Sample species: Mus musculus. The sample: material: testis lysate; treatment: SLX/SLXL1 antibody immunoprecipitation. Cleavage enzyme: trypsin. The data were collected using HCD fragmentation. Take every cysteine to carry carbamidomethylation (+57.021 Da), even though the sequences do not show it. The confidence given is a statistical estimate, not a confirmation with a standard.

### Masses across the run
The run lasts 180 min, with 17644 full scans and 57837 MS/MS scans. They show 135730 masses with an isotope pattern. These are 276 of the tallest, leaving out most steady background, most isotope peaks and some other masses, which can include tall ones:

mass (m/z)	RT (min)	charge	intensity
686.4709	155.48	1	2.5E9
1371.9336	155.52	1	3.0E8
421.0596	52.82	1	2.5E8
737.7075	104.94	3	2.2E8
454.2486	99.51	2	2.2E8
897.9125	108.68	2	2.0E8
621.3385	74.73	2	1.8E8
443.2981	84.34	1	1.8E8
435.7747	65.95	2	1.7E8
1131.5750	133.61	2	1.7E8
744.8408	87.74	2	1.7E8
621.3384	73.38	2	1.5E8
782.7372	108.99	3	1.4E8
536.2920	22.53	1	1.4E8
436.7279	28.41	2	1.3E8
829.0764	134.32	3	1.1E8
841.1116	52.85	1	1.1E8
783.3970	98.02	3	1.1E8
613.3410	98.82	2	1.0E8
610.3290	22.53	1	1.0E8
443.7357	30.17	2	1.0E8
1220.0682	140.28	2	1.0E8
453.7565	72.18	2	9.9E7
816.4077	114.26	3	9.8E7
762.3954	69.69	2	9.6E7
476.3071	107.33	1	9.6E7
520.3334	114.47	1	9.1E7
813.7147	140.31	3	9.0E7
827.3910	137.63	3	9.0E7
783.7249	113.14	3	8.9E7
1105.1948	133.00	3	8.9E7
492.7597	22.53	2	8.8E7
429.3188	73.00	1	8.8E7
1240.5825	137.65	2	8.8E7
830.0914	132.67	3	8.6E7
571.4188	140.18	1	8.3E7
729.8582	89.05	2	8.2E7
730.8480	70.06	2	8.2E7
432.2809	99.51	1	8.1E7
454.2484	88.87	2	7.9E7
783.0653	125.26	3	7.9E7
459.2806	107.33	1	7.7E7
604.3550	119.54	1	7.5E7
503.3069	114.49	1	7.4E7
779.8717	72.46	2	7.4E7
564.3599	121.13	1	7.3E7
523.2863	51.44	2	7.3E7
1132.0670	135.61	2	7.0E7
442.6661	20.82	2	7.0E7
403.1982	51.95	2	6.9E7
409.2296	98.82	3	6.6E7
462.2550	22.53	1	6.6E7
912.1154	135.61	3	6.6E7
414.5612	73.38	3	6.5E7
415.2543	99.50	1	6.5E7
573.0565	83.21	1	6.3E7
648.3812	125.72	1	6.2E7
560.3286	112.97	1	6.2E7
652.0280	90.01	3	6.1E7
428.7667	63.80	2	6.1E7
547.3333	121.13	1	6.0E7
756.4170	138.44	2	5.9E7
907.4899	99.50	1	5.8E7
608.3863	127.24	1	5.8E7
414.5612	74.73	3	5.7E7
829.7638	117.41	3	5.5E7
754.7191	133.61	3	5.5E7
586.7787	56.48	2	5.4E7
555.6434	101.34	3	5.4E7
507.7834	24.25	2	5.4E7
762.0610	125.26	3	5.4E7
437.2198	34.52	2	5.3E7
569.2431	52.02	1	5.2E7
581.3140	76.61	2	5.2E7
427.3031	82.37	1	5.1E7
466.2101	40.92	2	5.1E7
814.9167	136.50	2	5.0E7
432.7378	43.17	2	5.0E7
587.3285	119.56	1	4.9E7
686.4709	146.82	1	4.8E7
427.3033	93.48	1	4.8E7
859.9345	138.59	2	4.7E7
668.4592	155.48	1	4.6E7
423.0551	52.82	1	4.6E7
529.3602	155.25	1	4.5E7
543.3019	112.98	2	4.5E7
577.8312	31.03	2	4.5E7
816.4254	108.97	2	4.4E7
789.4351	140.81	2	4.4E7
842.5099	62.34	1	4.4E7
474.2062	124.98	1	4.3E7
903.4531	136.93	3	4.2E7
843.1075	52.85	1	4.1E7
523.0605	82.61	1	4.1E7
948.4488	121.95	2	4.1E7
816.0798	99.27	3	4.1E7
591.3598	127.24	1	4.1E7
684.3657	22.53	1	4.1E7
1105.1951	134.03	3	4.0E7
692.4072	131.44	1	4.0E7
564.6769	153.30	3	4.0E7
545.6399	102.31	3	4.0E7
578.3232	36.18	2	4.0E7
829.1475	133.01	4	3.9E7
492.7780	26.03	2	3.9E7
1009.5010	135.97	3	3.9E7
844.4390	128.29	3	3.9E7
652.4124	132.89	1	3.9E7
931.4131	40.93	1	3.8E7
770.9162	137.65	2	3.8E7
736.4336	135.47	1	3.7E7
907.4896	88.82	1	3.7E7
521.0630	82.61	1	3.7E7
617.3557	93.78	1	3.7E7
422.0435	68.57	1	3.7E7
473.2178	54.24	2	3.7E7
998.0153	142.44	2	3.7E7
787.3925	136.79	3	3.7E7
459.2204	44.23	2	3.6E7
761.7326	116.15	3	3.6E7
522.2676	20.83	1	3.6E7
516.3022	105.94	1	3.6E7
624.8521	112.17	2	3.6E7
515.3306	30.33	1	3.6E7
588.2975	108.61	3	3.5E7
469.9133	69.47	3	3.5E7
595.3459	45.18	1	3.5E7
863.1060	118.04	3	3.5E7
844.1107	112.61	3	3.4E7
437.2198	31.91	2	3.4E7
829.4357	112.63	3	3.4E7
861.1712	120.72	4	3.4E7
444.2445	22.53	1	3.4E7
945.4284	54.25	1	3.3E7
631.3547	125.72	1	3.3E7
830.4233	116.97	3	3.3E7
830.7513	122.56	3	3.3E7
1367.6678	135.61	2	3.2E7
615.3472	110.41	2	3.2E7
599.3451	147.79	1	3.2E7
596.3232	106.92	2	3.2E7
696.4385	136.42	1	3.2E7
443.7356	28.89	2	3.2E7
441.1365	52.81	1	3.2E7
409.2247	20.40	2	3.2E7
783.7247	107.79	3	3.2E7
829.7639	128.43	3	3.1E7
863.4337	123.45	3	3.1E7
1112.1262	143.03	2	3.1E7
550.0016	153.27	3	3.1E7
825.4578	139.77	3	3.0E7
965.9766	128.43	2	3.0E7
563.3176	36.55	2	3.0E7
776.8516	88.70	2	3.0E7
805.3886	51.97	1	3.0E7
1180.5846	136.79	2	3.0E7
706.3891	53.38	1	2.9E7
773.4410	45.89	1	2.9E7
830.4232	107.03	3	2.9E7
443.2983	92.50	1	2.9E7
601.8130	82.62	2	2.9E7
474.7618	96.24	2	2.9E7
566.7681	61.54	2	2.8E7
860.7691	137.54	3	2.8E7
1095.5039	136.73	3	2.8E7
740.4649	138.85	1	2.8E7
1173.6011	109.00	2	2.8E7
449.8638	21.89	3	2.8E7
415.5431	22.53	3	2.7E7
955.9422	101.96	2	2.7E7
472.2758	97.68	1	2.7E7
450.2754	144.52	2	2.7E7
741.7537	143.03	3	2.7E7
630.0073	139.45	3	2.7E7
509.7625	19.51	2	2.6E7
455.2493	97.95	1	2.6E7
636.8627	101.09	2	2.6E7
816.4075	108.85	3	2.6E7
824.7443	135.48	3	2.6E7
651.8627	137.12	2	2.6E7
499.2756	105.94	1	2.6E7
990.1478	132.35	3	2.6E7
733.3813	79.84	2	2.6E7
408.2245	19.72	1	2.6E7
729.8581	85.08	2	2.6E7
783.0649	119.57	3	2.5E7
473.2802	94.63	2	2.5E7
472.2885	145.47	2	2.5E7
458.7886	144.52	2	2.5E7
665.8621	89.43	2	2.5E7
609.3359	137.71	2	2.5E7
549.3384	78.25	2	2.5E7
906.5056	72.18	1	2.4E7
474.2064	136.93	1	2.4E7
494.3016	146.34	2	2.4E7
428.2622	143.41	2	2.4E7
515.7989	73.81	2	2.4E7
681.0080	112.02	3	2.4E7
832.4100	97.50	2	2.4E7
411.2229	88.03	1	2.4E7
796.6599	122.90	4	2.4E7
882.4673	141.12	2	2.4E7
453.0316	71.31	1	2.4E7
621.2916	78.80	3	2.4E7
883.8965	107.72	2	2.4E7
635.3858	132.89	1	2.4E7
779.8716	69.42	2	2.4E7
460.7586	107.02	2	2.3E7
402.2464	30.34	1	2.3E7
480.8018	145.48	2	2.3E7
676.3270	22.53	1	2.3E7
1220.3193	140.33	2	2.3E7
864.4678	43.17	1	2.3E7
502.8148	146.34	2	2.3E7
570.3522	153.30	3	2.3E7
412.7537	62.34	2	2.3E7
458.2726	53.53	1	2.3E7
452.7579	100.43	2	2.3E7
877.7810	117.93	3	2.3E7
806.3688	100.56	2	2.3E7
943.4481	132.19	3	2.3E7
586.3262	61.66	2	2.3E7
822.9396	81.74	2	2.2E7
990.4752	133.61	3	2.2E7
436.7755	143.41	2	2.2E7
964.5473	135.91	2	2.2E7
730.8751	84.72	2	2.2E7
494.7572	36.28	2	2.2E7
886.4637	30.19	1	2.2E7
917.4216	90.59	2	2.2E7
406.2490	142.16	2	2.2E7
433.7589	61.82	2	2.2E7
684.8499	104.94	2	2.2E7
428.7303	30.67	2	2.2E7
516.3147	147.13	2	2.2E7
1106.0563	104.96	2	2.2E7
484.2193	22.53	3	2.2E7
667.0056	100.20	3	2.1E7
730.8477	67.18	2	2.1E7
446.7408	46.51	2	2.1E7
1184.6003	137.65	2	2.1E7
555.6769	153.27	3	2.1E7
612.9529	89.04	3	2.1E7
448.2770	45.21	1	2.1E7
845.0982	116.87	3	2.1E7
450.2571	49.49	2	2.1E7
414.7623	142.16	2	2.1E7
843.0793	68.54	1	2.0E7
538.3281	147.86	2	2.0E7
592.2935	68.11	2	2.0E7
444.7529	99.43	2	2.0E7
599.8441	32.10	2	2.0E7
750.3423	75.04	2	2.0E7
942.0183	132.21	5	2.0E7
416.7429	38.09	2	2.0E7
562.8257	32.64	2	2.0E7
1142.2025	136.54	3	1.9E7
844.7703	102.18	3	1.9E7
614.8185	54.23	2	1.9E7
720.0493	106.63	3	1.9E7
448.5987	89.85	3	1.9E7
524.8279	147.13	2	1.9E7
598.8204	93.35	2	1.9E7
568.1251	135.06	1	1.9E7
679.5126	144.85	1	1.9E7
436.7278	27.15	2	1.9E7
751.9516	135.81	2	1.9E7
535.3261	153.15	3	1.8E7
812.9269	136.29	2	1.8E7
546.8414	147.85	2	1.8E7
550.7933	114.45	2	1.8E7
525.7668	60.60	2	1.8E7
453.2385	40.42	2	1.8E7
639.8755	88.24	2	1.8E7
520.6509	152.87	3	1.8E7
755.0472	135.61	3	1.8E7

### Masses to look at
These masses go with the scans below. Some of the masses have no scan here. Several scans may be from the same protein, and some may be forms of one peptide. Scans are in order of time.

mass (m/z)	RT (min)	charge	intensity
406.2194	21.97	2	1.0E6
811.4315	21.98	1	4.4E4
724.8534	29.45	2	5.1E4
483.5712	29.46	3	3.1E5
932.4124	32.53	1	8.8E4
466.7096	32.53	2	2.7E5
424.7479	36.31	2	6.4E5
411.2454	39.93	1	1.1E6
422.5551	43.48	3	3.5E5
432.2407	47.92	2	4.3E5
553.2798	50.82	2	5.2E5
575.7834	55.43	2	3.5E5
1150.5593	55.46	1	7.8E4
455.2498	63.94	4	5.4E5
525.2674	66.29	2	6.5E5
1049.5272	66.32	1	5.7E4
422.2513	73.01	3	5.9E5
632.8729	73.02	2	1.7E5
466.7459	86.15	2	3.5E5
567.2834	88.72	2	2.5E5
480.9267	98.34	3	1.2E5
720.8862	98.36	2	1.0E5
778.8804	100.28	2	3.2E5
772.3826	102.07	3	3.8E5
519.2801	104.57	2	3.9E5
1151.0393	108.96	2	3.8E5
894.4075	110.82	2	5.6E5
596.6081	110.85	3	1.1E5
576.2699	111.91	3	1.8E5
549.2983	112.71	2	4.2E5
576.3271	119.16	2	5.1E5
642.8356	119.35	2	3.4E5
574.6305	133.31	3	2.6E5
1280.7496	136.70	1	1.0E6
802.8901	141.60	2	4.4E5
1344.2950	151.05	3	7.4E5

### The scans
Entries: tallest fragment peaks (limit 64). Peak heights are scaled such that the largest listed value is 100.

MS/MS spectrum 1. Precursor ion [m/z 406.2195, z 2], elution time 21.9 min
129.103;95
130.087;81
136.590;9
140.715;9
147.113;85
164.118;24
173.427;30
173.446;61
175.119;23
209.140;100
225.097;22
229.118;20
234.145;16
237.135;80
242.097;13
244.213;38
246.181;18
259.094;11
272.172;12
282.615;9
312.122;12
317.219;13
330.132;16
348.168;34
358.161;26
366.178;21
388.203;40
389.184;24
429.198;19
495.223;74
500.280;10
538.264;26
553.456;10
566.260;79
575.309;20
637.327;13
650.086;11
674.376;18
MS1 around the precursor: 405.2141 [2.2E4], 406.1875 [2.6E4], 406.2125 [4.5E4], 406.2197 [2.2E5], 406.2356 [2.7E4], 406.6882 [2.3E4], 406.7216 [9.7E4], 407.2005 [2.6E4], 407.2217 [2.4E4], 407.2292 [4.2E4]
Peptide call: HVEEAVK 0.99
Source protein: Dynein axonemal heavy chain 8 (Dnah8, Q91XQ0)
Fragment annotation: {"129.103": "y1-H2O", "130.087": "y1-NH3", "147.113": "y1", "209.140": "a2", "229.118": "internal VE", "237.135": "b2", "246.181": "y2", "259.094": "internal EE", "312.122": "internal EEA-H2O", "317.219": "y3", "330.132": "internal EEA", "348.168": "b3-H2O", "358.161": "internal VEE", "366.178": "b3", "429.198": "internal VEEA", "495.223": "b4", "538.264": "a5", "566.260": "b5", "575.309": "y5", "674.376": "y6"}

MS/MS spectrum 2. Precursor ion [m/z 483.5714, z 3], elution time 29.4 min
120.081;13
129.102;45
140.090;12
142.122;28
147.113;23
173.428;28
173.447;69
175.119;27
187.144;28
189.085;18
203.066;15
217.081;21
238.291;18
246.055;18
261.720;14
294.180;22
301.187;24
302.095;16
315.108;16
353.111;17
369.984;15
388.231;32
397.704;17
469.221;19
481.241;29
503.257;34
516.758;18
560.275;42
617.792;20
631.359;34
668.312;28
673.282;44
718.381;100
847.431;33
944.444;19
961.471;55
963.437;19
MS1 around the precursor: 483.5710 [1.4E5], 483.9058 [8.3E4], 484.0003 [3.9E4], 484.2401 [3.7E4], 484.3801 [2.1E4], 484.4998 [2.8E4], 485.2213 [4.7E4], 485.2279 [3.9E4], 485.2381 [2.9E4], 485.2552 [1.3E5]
Peptide call: ITDSANESKDNVR 0.99
Source protein: Dynein axonemal heavy chain 8 (Dnah8, Q91XQ0)
Fragment annotation: {"175.119": "y1", "187.144": "a2", "189.085": "internal TD-CO", "203.066": "internal DS", "217.081": "internal TD", "388.231": "y3", "481.241": "y8^2", "503.257": "y4", "516.758": "y9^2", "560.275": "y10^2", "617.792": "y11^2", "631.359": "y5", "668.312": "y12^2", "718.381": "y6", "847.431": "y7", "944.444": "y8-NH3", "961.471": "y8"}

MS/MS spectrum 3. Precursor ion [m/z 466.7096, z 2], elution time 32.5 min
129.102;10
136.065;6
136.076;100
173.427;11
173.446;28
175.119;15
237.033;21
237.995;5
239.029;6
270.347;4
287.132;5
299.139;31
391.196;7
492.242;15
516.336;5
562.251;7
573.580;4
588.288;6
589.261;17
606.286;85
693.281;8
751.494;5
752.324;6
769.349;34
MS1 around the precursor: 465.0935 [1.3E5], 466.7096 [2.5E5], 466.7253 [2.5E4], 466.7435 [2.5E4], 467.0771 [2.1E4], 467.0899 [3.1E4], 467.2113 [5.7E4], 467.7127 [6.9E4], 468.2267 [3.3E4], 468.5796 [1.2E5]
Peptide call: YYNTSER 0.99
Source protein: Dynein axonemal heavy chain 8 (Dnah8, Q91XQ0)
Fragment annotation: {"136.076": "Y immonium", "175.119": "y1", "287.132": "y2-NH3", "299.139": "a2", "391.196": "y3", "492.242": "y4", "589.261": "y5-NH3", "606.286": "y5", "752.324": "y6-NH3", "769.349": "y6"}

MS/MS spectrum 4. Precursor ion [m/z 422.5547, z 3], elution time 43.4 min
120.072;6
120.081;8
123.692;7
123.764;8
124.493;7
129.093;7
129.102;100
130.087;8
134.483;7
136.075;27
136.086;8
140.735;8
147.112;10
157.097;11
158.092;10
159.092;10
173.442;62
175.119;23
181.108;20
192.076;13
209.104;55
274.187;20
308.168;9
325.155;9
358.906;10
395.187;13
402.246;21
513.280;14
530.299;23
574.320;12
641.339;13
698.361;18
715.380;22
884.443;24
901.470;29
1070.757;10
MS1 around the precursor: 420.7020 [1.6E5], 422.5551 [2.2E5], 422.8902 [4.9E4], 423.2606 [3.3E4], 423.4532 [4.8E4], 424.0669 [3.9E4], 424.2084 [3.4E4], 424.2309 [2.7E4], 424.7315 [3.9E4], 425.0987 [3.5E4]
Peptide call: GVAHWGQQQVR 0.99
Source protein: Dynein axonemal heavy chain 8 (Dnah8, Q91XQ0)
Fragment annotation: {"129.102": "a2", "157.097": "b2", "158.092": "y1-NH3", "159.092": "W immonium", "175.119": "y1", "181.108": "internal AH-CO", "209.104": "internal AH", "274.187": "y2", "402.246": "y3", "513.280": "y4-NH3", "530.299": "y4", "641.339": "y5-NH3", "698.361": "y6-NH3", "715.380": "y6", "884.443": "y7-NH3", "901.470": "y7"}

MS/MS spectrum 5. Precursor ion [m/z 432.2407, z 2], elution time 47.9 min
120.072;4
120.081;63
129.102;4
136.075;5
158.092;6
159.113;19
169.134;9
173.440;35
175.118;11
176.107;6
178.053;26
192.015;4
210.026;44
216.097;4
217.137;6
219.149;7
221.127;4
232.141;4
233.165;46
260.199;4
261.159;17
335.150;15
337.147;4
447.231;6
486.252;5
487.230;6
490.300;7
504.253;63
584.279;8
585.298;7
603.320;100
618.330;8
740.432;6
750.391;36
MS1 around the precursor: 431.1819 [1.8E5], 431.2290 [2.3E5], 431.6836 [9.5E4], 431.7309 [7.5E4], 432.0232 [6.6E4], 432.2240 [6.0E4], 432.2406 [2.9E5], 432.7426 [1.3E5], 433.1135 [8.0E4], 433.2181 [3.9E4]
Peptide call: IFVGSQGR 0.99
Source protein: Dynein axonemal heavy chain 8 (Dnah8, Q91XQ0)
Fragment annotation: {"120.081": "F immonium", "158.092": "y1-NH3", "175.118": "y1", "216.097": "internal SQ", "232.141": "y2", "233.165": "a2", "261.159": "b2", "447.231": "y4", "487.230": "y5-NH3", "504.253": "y5", "603.320": "y6", "750.391": "y7"}

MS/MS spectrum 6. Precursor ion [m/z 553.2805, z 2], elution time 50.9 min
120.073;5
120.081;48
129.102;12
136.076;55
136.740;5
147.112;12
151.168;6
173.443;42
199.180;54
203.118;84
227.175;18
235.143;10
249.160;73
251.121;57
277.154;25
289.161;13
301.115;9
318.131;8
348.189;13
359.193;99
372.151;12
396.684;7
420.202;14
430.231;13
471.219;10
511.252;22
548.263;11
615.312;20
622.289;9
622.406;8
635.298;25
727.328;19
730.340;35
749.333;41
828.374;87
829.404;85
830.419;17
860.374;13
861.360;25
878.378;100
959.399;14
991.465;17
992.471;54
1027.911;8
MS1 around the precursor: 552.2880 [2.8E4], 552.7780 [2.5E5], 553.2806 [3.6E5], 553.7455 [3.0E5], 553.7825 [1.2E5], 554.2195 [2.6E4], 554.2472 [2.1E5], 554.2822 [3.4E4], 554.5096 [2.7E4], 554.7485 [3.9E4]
Peptide call: IYVDNAAPDK 0.99
Source protein: Dynein axonemal heavy chain 8 (Dnah8, Q91XQ0)
Fragment annotation: {"129.102": "y1-H2O", "136.076": "Y immonium", "147.112": "y1", "249.160": "a2", "277.154": "b2", "301.115": "internal DNA", "359.193": "y3", "372.151": "internal DNAA", "430.231": "y4", "615.312": "y6", "730.340": "y7", "829.404": "y8", "992.471": "y9"}
Probably co-isolated: LLENSQMGGR [z=2] - b2 227.175, y3 289.161, y4 420.202, y5 548.263, y6 635.298, y7 749.333, y8 878.378, y9 991.465

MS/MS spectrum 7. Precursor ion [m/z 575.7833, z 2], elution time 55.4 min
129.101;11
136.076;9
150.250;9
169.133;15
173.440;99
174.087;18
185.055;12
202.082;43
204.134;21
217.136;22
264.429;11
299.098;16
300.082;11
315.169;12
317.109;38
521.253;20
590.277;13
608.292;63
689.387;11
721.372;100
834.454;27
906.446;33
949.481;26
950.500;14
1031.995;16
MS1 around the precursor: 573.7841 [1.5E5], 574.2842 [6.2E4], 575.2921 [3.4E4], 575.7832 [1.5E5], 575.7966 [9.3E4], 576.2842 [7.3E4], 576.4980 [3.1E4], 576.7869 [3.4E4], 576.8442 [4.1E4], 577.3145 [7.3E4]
Peptide call: NSDILSSTEGK 0.99
Source protein: Dynein axonemal heavy chain 8 (Dnah8, Q91XQ0)
Fragment annotation: {"129.101": "y1-H2O", "174.087": "a2", "185.055": "b2-NH3", "202.082": "b2", "204.134": "y2", "299.098": "b3-H2O", "300.082": "b3-NH3", "315.169": "y3-H2O", "317.109": "b3", "521.253": "y5", "590.277": "y6-H2O", "608.292": "y6", "721.372": "y7", "834.454": "y8", "949.481": "y9"}

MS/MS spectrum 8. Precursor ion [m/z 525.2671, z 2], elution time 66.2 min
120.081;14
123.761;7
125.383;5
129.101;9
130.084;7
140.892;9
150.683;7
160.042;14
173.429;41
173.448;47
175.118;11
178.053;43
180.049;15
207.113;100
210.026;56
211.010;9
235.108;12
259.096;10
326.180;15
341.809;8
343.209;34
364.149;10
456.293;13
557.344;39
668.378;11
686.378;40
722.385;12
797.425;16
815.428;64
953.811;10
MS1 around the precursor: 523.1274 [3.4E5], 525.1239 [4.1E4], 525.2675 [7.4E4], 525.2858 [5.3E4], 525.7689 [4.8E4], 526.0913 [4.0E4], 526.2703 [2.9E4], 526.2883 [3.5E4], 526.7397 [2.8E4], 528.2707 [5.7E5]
Peptide call: SFEETIPAR 0.99
Source protein: Dynein axonemal heavy chain 8 (Dnah8, Q91XQ0)
Fragment annotation: {"120.081": "F immonium", "175.118": "y1", "207.113": "a2", "235.108": "b2", "326.180": "y3-NH3", "343.209": "y3", "364.149": "b3", "456.293": "y4", "557.344": "y5", "668.378": "y6-H2O", "686.378": "y6", "797.425": "y7-H2O", "815.428": "y7"}

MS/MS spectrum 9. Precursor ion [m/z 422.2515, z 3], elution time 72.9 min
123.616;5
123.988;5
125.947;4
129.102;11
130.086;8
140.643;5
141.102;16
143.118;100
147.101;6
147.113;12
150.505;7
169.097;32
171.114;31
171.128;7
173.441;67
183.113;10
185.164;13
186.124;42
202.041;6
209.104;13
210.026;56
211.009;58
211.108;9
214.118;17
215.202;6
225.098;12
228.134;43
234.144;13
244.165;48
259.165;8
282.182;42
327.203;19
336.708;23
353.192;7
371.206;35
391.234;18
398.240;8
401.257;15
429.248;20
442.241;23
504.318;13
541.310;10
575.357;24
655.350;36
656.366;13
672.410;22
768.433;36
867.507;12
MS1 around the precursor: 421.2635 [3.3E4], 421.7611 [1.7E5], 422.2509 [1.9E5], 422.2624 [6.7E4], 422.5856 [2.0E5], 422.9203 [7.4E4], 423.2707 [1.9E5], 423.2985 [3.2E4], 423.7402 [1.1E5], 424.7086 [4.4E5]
Peptide call: AVINVLNVAHSK 0.99
Source protein: Dynein axonemal heavy chain 8 (Dnah8, Q91XQ0)
Fragment annotation: {"129.102": "y1-H2O", "130.086": "y1-NH3", "143.118": "a2", "147.113": "y1", "171.114": "b2", "234.144": "y2", "327.203": "internal VIN", "353.192": "y3-H2O", "371.206": "y3", "398.240": "b4", "442.241": "y4", "541.310": "y5", "655.350": "y6", "768.433": "y7", "867.507": "y8"}

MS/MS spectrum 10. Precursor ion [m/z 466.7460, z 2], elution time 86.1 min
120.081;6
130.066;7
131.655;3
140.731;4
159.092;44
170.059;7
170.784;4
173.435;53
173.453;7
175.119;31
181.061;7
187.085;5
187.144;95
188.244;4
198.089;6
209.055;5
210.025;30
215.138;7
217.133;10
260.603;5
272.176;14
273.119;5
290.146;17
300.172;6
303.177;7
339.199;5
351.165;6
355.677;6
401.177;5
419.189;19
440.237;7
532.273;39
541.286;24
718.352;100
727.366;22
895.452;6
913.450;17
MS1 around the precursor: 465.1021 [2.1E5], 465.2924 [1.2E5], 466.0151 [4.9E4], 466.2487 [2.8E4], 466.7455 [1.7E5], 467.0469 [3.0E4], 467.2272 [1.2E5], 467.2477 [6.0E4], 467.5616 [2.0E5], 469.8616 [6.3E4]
Peptide call: TLWIEDR 0.99
Source protein: Dynein axonemal heavy chain 8 (Dnah8, Q91XQ0)
Fragment annotation: {"159.092": "W immonium", "175.119": "y1", "187.144": "a2", "215.138": "b2", "272.176": "internal LW-CO", "273.119": "y2-NH3", "290.146": "y2", "300.172": "internal LW", "351.165": "y5-NH3^2", "401.177": "y3-H2O", "419.189": "y3", "532.273": "y4", "718.352": "y5"}

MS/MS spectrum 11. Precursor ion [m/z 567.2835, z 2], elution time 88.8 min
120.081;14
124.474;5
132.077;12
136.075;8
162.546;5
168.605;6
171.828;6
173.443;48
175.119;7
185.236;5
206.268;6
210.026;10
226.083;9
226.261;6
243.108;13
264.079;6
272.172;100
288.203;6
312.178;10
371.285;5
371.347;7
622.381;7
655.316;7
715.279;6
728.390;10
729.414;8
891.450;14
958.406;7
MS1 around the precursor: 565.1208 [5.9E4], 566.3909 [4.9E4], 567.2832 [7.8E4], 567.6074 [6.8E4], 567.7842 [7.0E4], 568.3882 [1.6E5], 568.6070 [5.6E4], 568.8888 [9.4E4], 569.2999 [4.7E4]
Peptide call: NQYDILDPR 0.99
Source protein: Dynein axonemal heavy chain 8 (Dnah8, Q91XQ0)
Fragment annotation: {"136.075": "Y immonium", "175.119": "y1", "226.083": "b2-NH3", "243.108": "b2", "272.172": "y2", "728.390": "y6", "891.450": "y7"}

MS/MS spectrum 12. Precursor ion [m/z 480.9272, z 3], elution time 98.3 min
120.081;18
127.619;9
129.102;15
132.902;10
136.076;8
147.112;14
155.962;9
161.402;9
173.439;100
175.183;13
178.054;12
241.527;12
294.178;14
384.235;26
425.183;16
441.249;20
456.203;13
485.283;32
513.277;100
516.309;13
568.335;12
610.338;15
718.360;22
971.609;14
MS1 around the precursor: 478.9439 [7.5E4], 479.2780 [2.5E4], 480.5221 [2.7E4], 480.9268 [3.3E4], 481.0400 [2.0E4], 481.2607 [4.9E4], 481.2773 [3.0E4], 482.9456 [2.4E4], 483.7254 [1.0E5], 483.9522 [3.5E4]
Peptide call: RINEPINYFFK 0.99
Source protein: Dynein axonemal heavy chain 8 (Dnah8, Q91XQ0)
Fragment annotation: {"120.081": "F immonium", "129.102": "y1-H2O", "136.076": "Y immonium", "147.112": "y1", "294.178": "y2", "384.235": "b3", "425.183": "internal NYF", "441.249": "y3", "485.283": "a4", "513.277": "b4", "610.338": "b5", "718.360": "y5"}

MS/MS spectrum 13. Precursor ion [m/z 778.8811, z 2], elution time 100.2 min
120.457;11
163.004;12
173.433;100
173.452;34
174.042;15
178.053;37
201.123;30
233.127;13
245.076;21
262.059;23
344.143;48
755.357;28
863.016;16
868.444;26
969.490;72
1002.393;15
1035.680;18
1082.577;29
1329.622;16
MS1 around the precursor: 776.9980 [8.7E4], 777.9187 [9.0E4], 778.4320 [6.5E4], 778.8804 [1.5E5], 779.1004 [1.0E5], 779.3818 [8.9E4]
Peptide call: VEDMLTLNETYTK 0.90
Source protein: Dynein axonemal heavy chain 8 (Dnah8, Q91XQ0)
Fragment annotation: {"201.123": "a2", "245.076": "internal ED", "344.143": "b3", "755.357": "y6", "868.444": "y7", "969.490": "y8", "1082.577": "y9"}

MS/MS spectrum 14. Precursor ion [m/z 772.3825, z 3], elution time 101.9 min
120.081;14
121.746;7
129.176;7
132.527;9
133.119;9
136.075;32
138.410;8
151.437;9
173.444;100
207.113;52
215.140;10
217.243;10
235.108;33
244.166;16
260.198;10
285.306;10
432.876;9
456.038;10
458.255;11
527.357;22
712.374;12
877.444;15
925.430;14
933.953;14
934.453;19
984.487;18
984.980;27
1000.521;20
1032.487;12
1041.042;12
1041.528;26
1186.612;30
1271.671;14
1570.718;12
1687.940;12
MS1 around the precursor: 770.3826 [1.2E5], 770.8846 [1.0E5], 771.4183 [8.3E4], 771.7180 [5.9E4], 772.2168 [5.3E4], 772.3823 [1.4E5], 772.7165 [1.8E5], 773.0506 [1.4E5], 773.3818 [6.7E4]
Peptide call: AYITDGGTNHVWDQETPAVLK 0.90
Source protein: Dynein axonemal heavy chain 8 (Dnah8, Q91XQ0)
Fragment annotation: {"136.075": "Y immonium", "207.113": "a2", "235.108": "b2", "260.198": "y2", "527.357": "y5", "925.430": "y17-NH3^2", "933.953": "y17^2", "934.453": "y17^2 M+1", "984.487": "y18^2", "984.980": "y18^2 M+1", "1000.521": "y9", "1186.612": "y10"}

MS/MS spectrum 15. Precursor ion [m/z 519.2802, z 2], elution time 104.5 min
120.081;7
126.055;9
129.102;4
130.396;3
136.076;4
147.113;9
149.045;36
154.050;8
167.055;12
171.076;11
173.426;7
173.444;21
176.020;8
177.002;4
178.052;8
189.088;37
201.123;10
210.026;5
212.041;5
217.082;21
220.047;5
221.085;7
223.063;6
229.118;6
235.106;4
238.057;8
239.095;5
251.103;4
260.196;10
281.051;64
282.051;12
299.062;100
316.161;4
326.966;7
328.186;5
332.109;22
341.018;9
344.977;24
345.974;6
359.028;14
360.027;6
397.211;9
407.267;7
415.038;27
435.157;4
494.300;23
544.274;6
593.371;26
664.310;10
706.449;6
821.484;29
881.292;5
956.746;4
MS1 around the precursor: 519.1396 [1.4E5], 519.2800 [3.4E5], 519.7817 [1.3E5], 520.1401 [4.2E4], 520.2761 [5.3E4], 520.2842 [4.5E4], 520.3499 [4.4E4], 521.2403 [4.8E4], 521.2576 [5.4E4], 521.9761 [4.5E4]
Peptide call: SEDIVSFIK 0.99
Source protein: Dynein axonemal heavy chain 8 (Dnah8, Q91XQ0)
Fragment annotation: {"120.081": "F immonium", "129.102": "y1-H2O", "147.113": "y1", "189.088": "a2", "217.082": "b2", "260.196": "y2", "328.186": "internal DIV", "332.109": "b3", "407.267": "y3", "494.300": "y4", "593.371": "y5", "706.449": "y6", "821.484": "y7"}

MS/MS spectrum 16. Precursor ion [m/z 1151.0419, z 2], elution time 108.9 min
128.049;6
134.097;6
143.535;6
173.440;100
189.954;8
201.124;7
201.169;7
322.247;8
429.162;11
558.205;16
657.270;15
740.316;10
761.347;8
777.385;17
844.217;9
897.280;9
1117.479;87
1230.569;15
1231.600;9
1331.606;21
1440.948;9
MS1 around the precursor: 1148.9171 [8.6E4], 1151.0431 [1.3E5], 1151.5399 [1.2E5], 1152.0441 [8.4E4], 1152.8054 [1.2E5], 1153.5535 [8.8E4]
Peptide call: SLIPSDEEVTLPEDEESGQAR 0.60
Source protein: Dynein axonemal heavy chain 8 (Dnah8, Q91XQ0), if the peptide is right
Fragment annotation: {"201.124": "b2", "429.162": "internal PSDE", "558.205": "internal PSDEE", "657.270": "internal PSDEEV", "1117.479": "y10", "1230.569": "y11", "1331.606": "y12"}

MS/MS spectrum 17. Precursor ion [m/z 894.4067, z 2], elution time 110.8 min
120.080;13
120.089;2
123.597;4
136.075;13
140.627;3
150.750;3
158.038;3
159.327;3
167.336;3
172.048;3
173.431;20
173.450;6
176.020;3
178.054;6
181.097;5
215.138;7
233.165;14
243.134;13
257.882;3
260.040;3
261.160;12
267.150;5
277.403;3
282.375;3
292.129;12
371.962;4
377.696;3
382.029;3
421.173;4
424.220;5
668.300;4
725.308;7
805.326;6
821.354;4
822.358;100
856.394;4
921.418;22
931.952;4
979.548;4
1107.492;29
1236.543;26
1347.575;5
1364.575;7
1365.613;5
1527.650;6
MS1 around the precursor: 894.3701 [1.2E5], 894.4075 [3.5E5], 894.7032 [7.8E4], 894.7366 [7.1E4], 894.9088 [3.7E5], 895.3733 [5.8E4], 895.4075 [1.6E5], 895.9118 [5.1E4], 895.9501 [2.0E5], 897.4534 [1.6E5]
Peptide call: FLYQEGEVPGFECGR 0.99
Source protein: Dynein axonemal heavy chain 8 (Dnah8, Q91XQ0)
Fragment annotation: {"120.080": "F immonium", "136.075": "Y immonium", "233.165": "a2", "261.160": "b2", "292.129": "internal YQ", "421.173": "internal YQE", "424.220": "b3", "725.308": "y6", "805.326": "y7-NH3", "822.358": "y7", "921.418": "y8", "1107.492": "y10", "1236.543": "y11", "1347.575": "y12-NH3", "1364.575": "y12", "1527.650": "y13"}

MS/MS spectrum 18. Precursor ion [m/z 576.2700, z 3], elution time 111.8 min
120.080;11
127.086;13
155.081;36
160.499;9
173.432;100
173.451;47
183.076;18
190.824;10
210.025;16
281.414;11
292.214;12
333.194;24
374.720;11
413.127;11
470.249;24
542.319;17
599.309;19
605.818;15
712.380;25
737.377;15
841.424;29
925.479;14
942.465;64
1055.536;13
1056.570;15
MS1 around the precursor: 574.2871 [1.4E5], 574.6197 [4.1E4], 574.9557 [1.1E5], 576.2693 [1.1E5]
Peptide call: EADDSGPLTELEHWK 0.90
Source protein: Dynein axonemal heavy chain 8 (Dnah8, Q91XQ0)
Fragment annotation: {"183.076": "b2-H2O", "333.194": "y2", "413.127": "b4-H2O", "470.249": "y3", "712.380": "y5", "841.424": "y6", "942.465": "y7", "1055.536": "y8"}

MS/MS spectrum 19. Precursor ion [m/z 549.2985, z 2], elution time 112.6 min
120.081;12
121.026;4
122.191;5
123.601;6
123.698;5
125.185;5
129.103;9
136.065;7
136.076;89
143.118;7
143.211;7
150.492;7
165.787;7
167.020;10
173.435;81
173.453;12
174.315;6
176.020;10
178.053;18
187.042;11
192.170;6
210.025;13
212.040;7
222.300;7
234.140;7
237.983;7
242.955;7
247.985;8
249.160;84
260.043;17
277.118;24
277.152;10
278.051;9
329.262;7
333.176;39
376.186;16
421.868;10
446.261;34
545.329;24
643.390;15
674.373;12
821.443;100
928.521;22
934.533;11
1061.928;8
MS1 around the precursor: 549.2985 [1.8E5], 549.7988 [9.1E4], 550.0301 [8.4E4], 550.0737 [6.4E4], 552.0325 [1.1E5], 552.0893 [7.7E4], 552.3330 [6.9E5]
Peptide call: YIFEVLGEK 0.99
Source protein: Dynein axonemal heavy chain 8 (Dnah8, Q91XQ0)
Fragment annotation: {"120.081": "F immonium", "129.103": "y1-H2O", "136.076": "Y immonium", "249.160": "a2", "277.118": "internal FE", "277.152": "b2", "333.176": "y3", "376.186": "internal FEV", "446.261": "y4", "545.329": "y5", "674.373": "y6", "821.443": "y7", "934.533": "y8"}

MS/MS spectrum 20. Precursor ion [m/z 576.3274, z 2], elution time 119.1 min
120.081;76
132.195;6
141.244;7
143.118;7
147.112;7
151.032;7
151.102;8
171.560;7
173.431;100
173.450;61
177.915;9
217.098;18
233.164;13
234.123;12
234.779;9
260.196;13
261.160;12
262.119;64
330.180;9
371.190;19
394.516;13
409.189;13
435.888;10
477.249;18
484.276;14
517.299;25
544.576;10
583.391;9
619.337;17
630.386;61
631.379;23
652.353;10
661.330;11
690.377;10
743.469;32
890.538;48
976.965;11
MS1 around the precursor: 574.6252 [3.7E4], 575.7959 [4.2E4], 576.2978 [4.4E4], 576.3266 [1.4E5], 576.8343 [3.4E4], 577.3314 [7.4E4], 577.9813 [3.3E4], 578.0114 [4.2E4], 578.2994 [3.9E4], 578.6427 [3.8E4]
Peptide call: FNFIIEQIK 0.99
Source protein: Dynein axonemal heavy chain 8 (Dnah8, Q91XQ0)
Fragment annotation: {"120.081": "F immonium", "147.112": "y1", "233.164": "internal FI-CO", "234.123": "a2", "260.196": "y2", "261.160": "internal FI", "262.119": "b2", "409.189": "b3", "484.276": "internal IIEQ", "517.299": "y4", "630.386": "y5", "743.469": "y6", "890.538": "y7"}

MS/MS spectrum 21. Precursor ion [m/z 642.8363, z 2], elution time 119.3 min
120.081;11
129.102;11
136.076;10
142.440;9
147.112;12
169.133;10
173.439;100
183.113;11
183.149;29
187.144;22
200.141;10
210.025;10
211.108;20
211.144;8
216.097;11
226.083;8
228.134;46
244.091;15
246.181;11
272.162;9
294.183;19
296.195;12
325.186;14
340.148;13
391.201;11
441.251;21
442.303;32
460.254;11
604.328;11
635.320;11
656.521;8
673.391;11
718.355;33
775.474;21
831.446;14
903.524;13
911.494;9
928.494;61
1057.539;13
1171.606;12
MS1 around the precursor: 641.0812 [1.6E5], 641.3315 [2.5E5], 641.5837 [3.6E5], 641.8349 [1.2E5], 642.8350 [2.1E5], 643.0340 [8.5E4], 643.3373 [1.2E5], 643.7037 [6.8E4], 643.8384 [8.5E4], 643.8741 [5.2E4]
Compared with scan 12, the neutral mass is about 156.10 Da lighter. Shared peaks include that scan's y1, y2, y3 and y5. Shifted by that mass: that scan's b3 to 228.134 (b2 here).
Peptide call: INEPINYFFK 0.99
Source protein: Dynein axonemal heavy chain 8 (Dnah8, Q91XQ0)
Fragment annotation: {"120.081": "F immonium", "129.102": "y1-H2O", "136.076": "Y immonium", "147.112": "y1", "200.141": "a2", "211.108": "b2-NH3", "228.134": "b2", "294.183": "y2", "325.186": "internal PIN", "340.148": "b3-NH3", "391.201": "internal INY", "441.251": "y3", "635.320": "internal PINYF", "718.355": "y5", "831.446": "y6", "928.494": "y7", "1057.539": "y8"}

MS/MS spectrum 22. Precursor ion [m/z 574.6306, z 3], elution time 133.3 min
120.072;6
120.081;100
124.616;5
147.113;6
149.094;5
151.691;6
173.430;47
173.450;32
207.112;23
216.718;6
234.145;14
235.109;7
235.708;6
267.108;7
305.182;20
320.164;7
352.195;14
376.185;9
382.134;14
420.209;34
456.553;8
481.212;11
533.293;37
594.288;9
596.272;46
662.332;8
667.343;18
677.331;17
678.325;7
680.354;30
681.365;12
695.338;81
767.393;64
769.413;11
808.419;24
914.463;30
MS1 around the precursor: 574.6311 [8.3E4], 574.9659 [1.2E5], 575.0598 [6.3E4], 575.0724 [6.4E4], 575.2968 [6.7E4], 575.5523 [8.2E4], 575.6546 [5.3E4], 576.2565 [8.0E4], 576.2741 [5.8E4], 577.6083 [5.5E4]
Peptide call: TIHEDVLFSFLDASK 0.99
Source protein: Dynein axonemal heavy chain 8 (Dnah8, Q91XQ0)
Fragment annotation: {"120.081": "F immonium", "147.113": "y1", "207.112": "internal FS-CO", "234.145": "y2", "235.109": "internal FS", "267.108": "internal HE", "305.182": "y3", "352.195": "b3", "376.185": "internal FLD", "382.134": "internal HED", "420.209": "y4", "533.293": "y5", "596.272": "b5", "667.343": "a6", "677.331": "b6-H2O", "695.338": "b6", "767.393": "y7", "808.419": "b7", "914.463": "y8"}

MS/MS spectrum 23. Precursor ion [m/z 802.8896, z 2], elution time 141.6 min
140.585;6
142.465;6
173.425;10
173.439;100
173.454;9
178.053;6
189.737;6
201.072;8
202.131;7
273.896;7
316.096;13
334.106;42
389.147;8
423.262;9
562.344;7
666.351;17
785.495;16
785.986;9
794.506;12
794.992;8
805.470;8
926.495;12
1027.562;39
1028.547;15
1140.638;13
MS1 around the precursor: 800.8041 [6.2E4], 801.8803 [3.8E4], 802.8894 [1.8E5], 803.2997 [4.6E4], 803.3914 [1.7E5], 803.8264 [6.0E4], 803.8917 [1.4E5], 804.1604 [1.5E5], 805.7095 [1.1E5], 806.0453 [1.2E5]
Peptide call: MSDMITFINEYLK 0.99
Source protein: Dynein axonemal heavy chain 8 (Dnah8, Q91XQ0)
Fragment annotation: {"201.072": "b2-H2O", "316.096": "b3-H2O", "334.106": "b3", "423.262": "y3", "666.351": "y5", "926.495": "y7", "1027.562": "y8", "1140.638": "y9"}

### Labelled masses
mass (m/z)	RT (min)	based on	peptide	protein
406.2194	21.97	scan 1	HVEEAVK	Dnah8
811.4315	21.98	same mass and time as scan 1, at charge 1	HVEEAVK	Dnah8
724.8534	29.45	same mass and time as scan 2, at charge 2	ITDSANESKDNVR	Dnah8
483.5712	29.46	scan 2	ITDSANESKDNVR	Dnah8
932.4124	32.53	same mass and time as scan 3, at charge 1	YYNTSER	Dnah8
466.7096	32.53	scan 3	YYNTSER	Dnah8
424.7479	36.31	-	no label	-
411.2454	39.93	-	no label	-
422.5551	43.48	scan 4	GVAHWGQQQVR	Dnah8
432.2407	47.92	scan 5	IFVGSQGR	Dnah8
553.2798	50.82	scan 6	IYVDNAAPDK	Dnah8
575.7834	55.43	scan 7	NSDILSSTEGK	Dnah8
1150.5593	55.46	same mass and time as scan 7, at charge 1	NSDILSSTEGK	Dnah8
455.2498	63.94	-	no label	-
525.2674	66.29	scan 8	SFEETIPAR	Dnah8
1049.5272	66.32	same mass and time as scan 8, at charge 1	SFEETIPAR	Dnah8
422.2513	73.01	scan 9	AVINVLNVAHSK	Dnah8
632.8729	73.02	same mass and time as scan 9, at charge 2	AVINVLNVAHSK	Dnah8
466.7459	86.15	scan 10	TLWIEDR	Dnah8
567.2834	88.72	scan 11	NQYDILDPR	Dnah8
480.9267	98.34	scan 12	RINEPINYFFK	Dnah8
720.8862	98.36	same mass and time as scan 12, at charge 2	RINEPINYFFK	Dnah8
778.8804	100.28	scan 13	VEDMLTLNETYTK	Dnah8
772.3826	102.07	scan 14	AYITDGGTNHVWDQETPAVLK	Dnah8
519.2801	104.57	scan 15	SEDIVSFIK	Dnah8
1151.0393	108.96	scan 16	SLIPSDEEVTLPEDEESGQAR (uncertain)	Dnah8, if the peptide is right
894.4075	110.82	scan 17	FLYQEGEVPGFECGR	Dnah8
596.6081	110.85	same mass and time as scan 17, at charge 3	FLYQEGEVPGFECGR	Dnah8
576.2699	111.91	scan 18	EADDSGPLTELEHWK	Dnah8
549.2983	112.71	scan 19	YIFEVLGEK	Dnah8
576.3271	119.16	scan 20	FNFIIEQIK	Dnah8
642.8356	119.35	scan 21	INEPINYFFK	Dnah8
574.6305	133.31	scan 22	TIHEDVLFSFLDASK	Dnah8
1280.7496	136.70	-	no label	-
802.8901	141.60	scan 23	MSDMITFINEYLK	Dnah8
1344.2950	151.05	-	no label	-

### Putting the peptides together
- Scans 1, 2, 3, 4, 5, 6, 7, 8, 9, 10, 11, 12, 13, 14, 15, 17, 18, 19, 20, 21, 22 and 23: 22 peptides of Dynein axonemal heavy chain 8 (Dnah8, Q91XQ0). These scans cover residues 176-184, 219-233, 247-256, 277-291, 409-423, 429-437, 443-454, 466-478, 518-524, 542-562, 653-661, 770-791, 985-997, 1009-1015, 1108-1115, 1118-1126, 1162-1172, 1200-1208, 1253-1259 and 1336-1348 of its 4731 residues. Scan 16 may belong here too.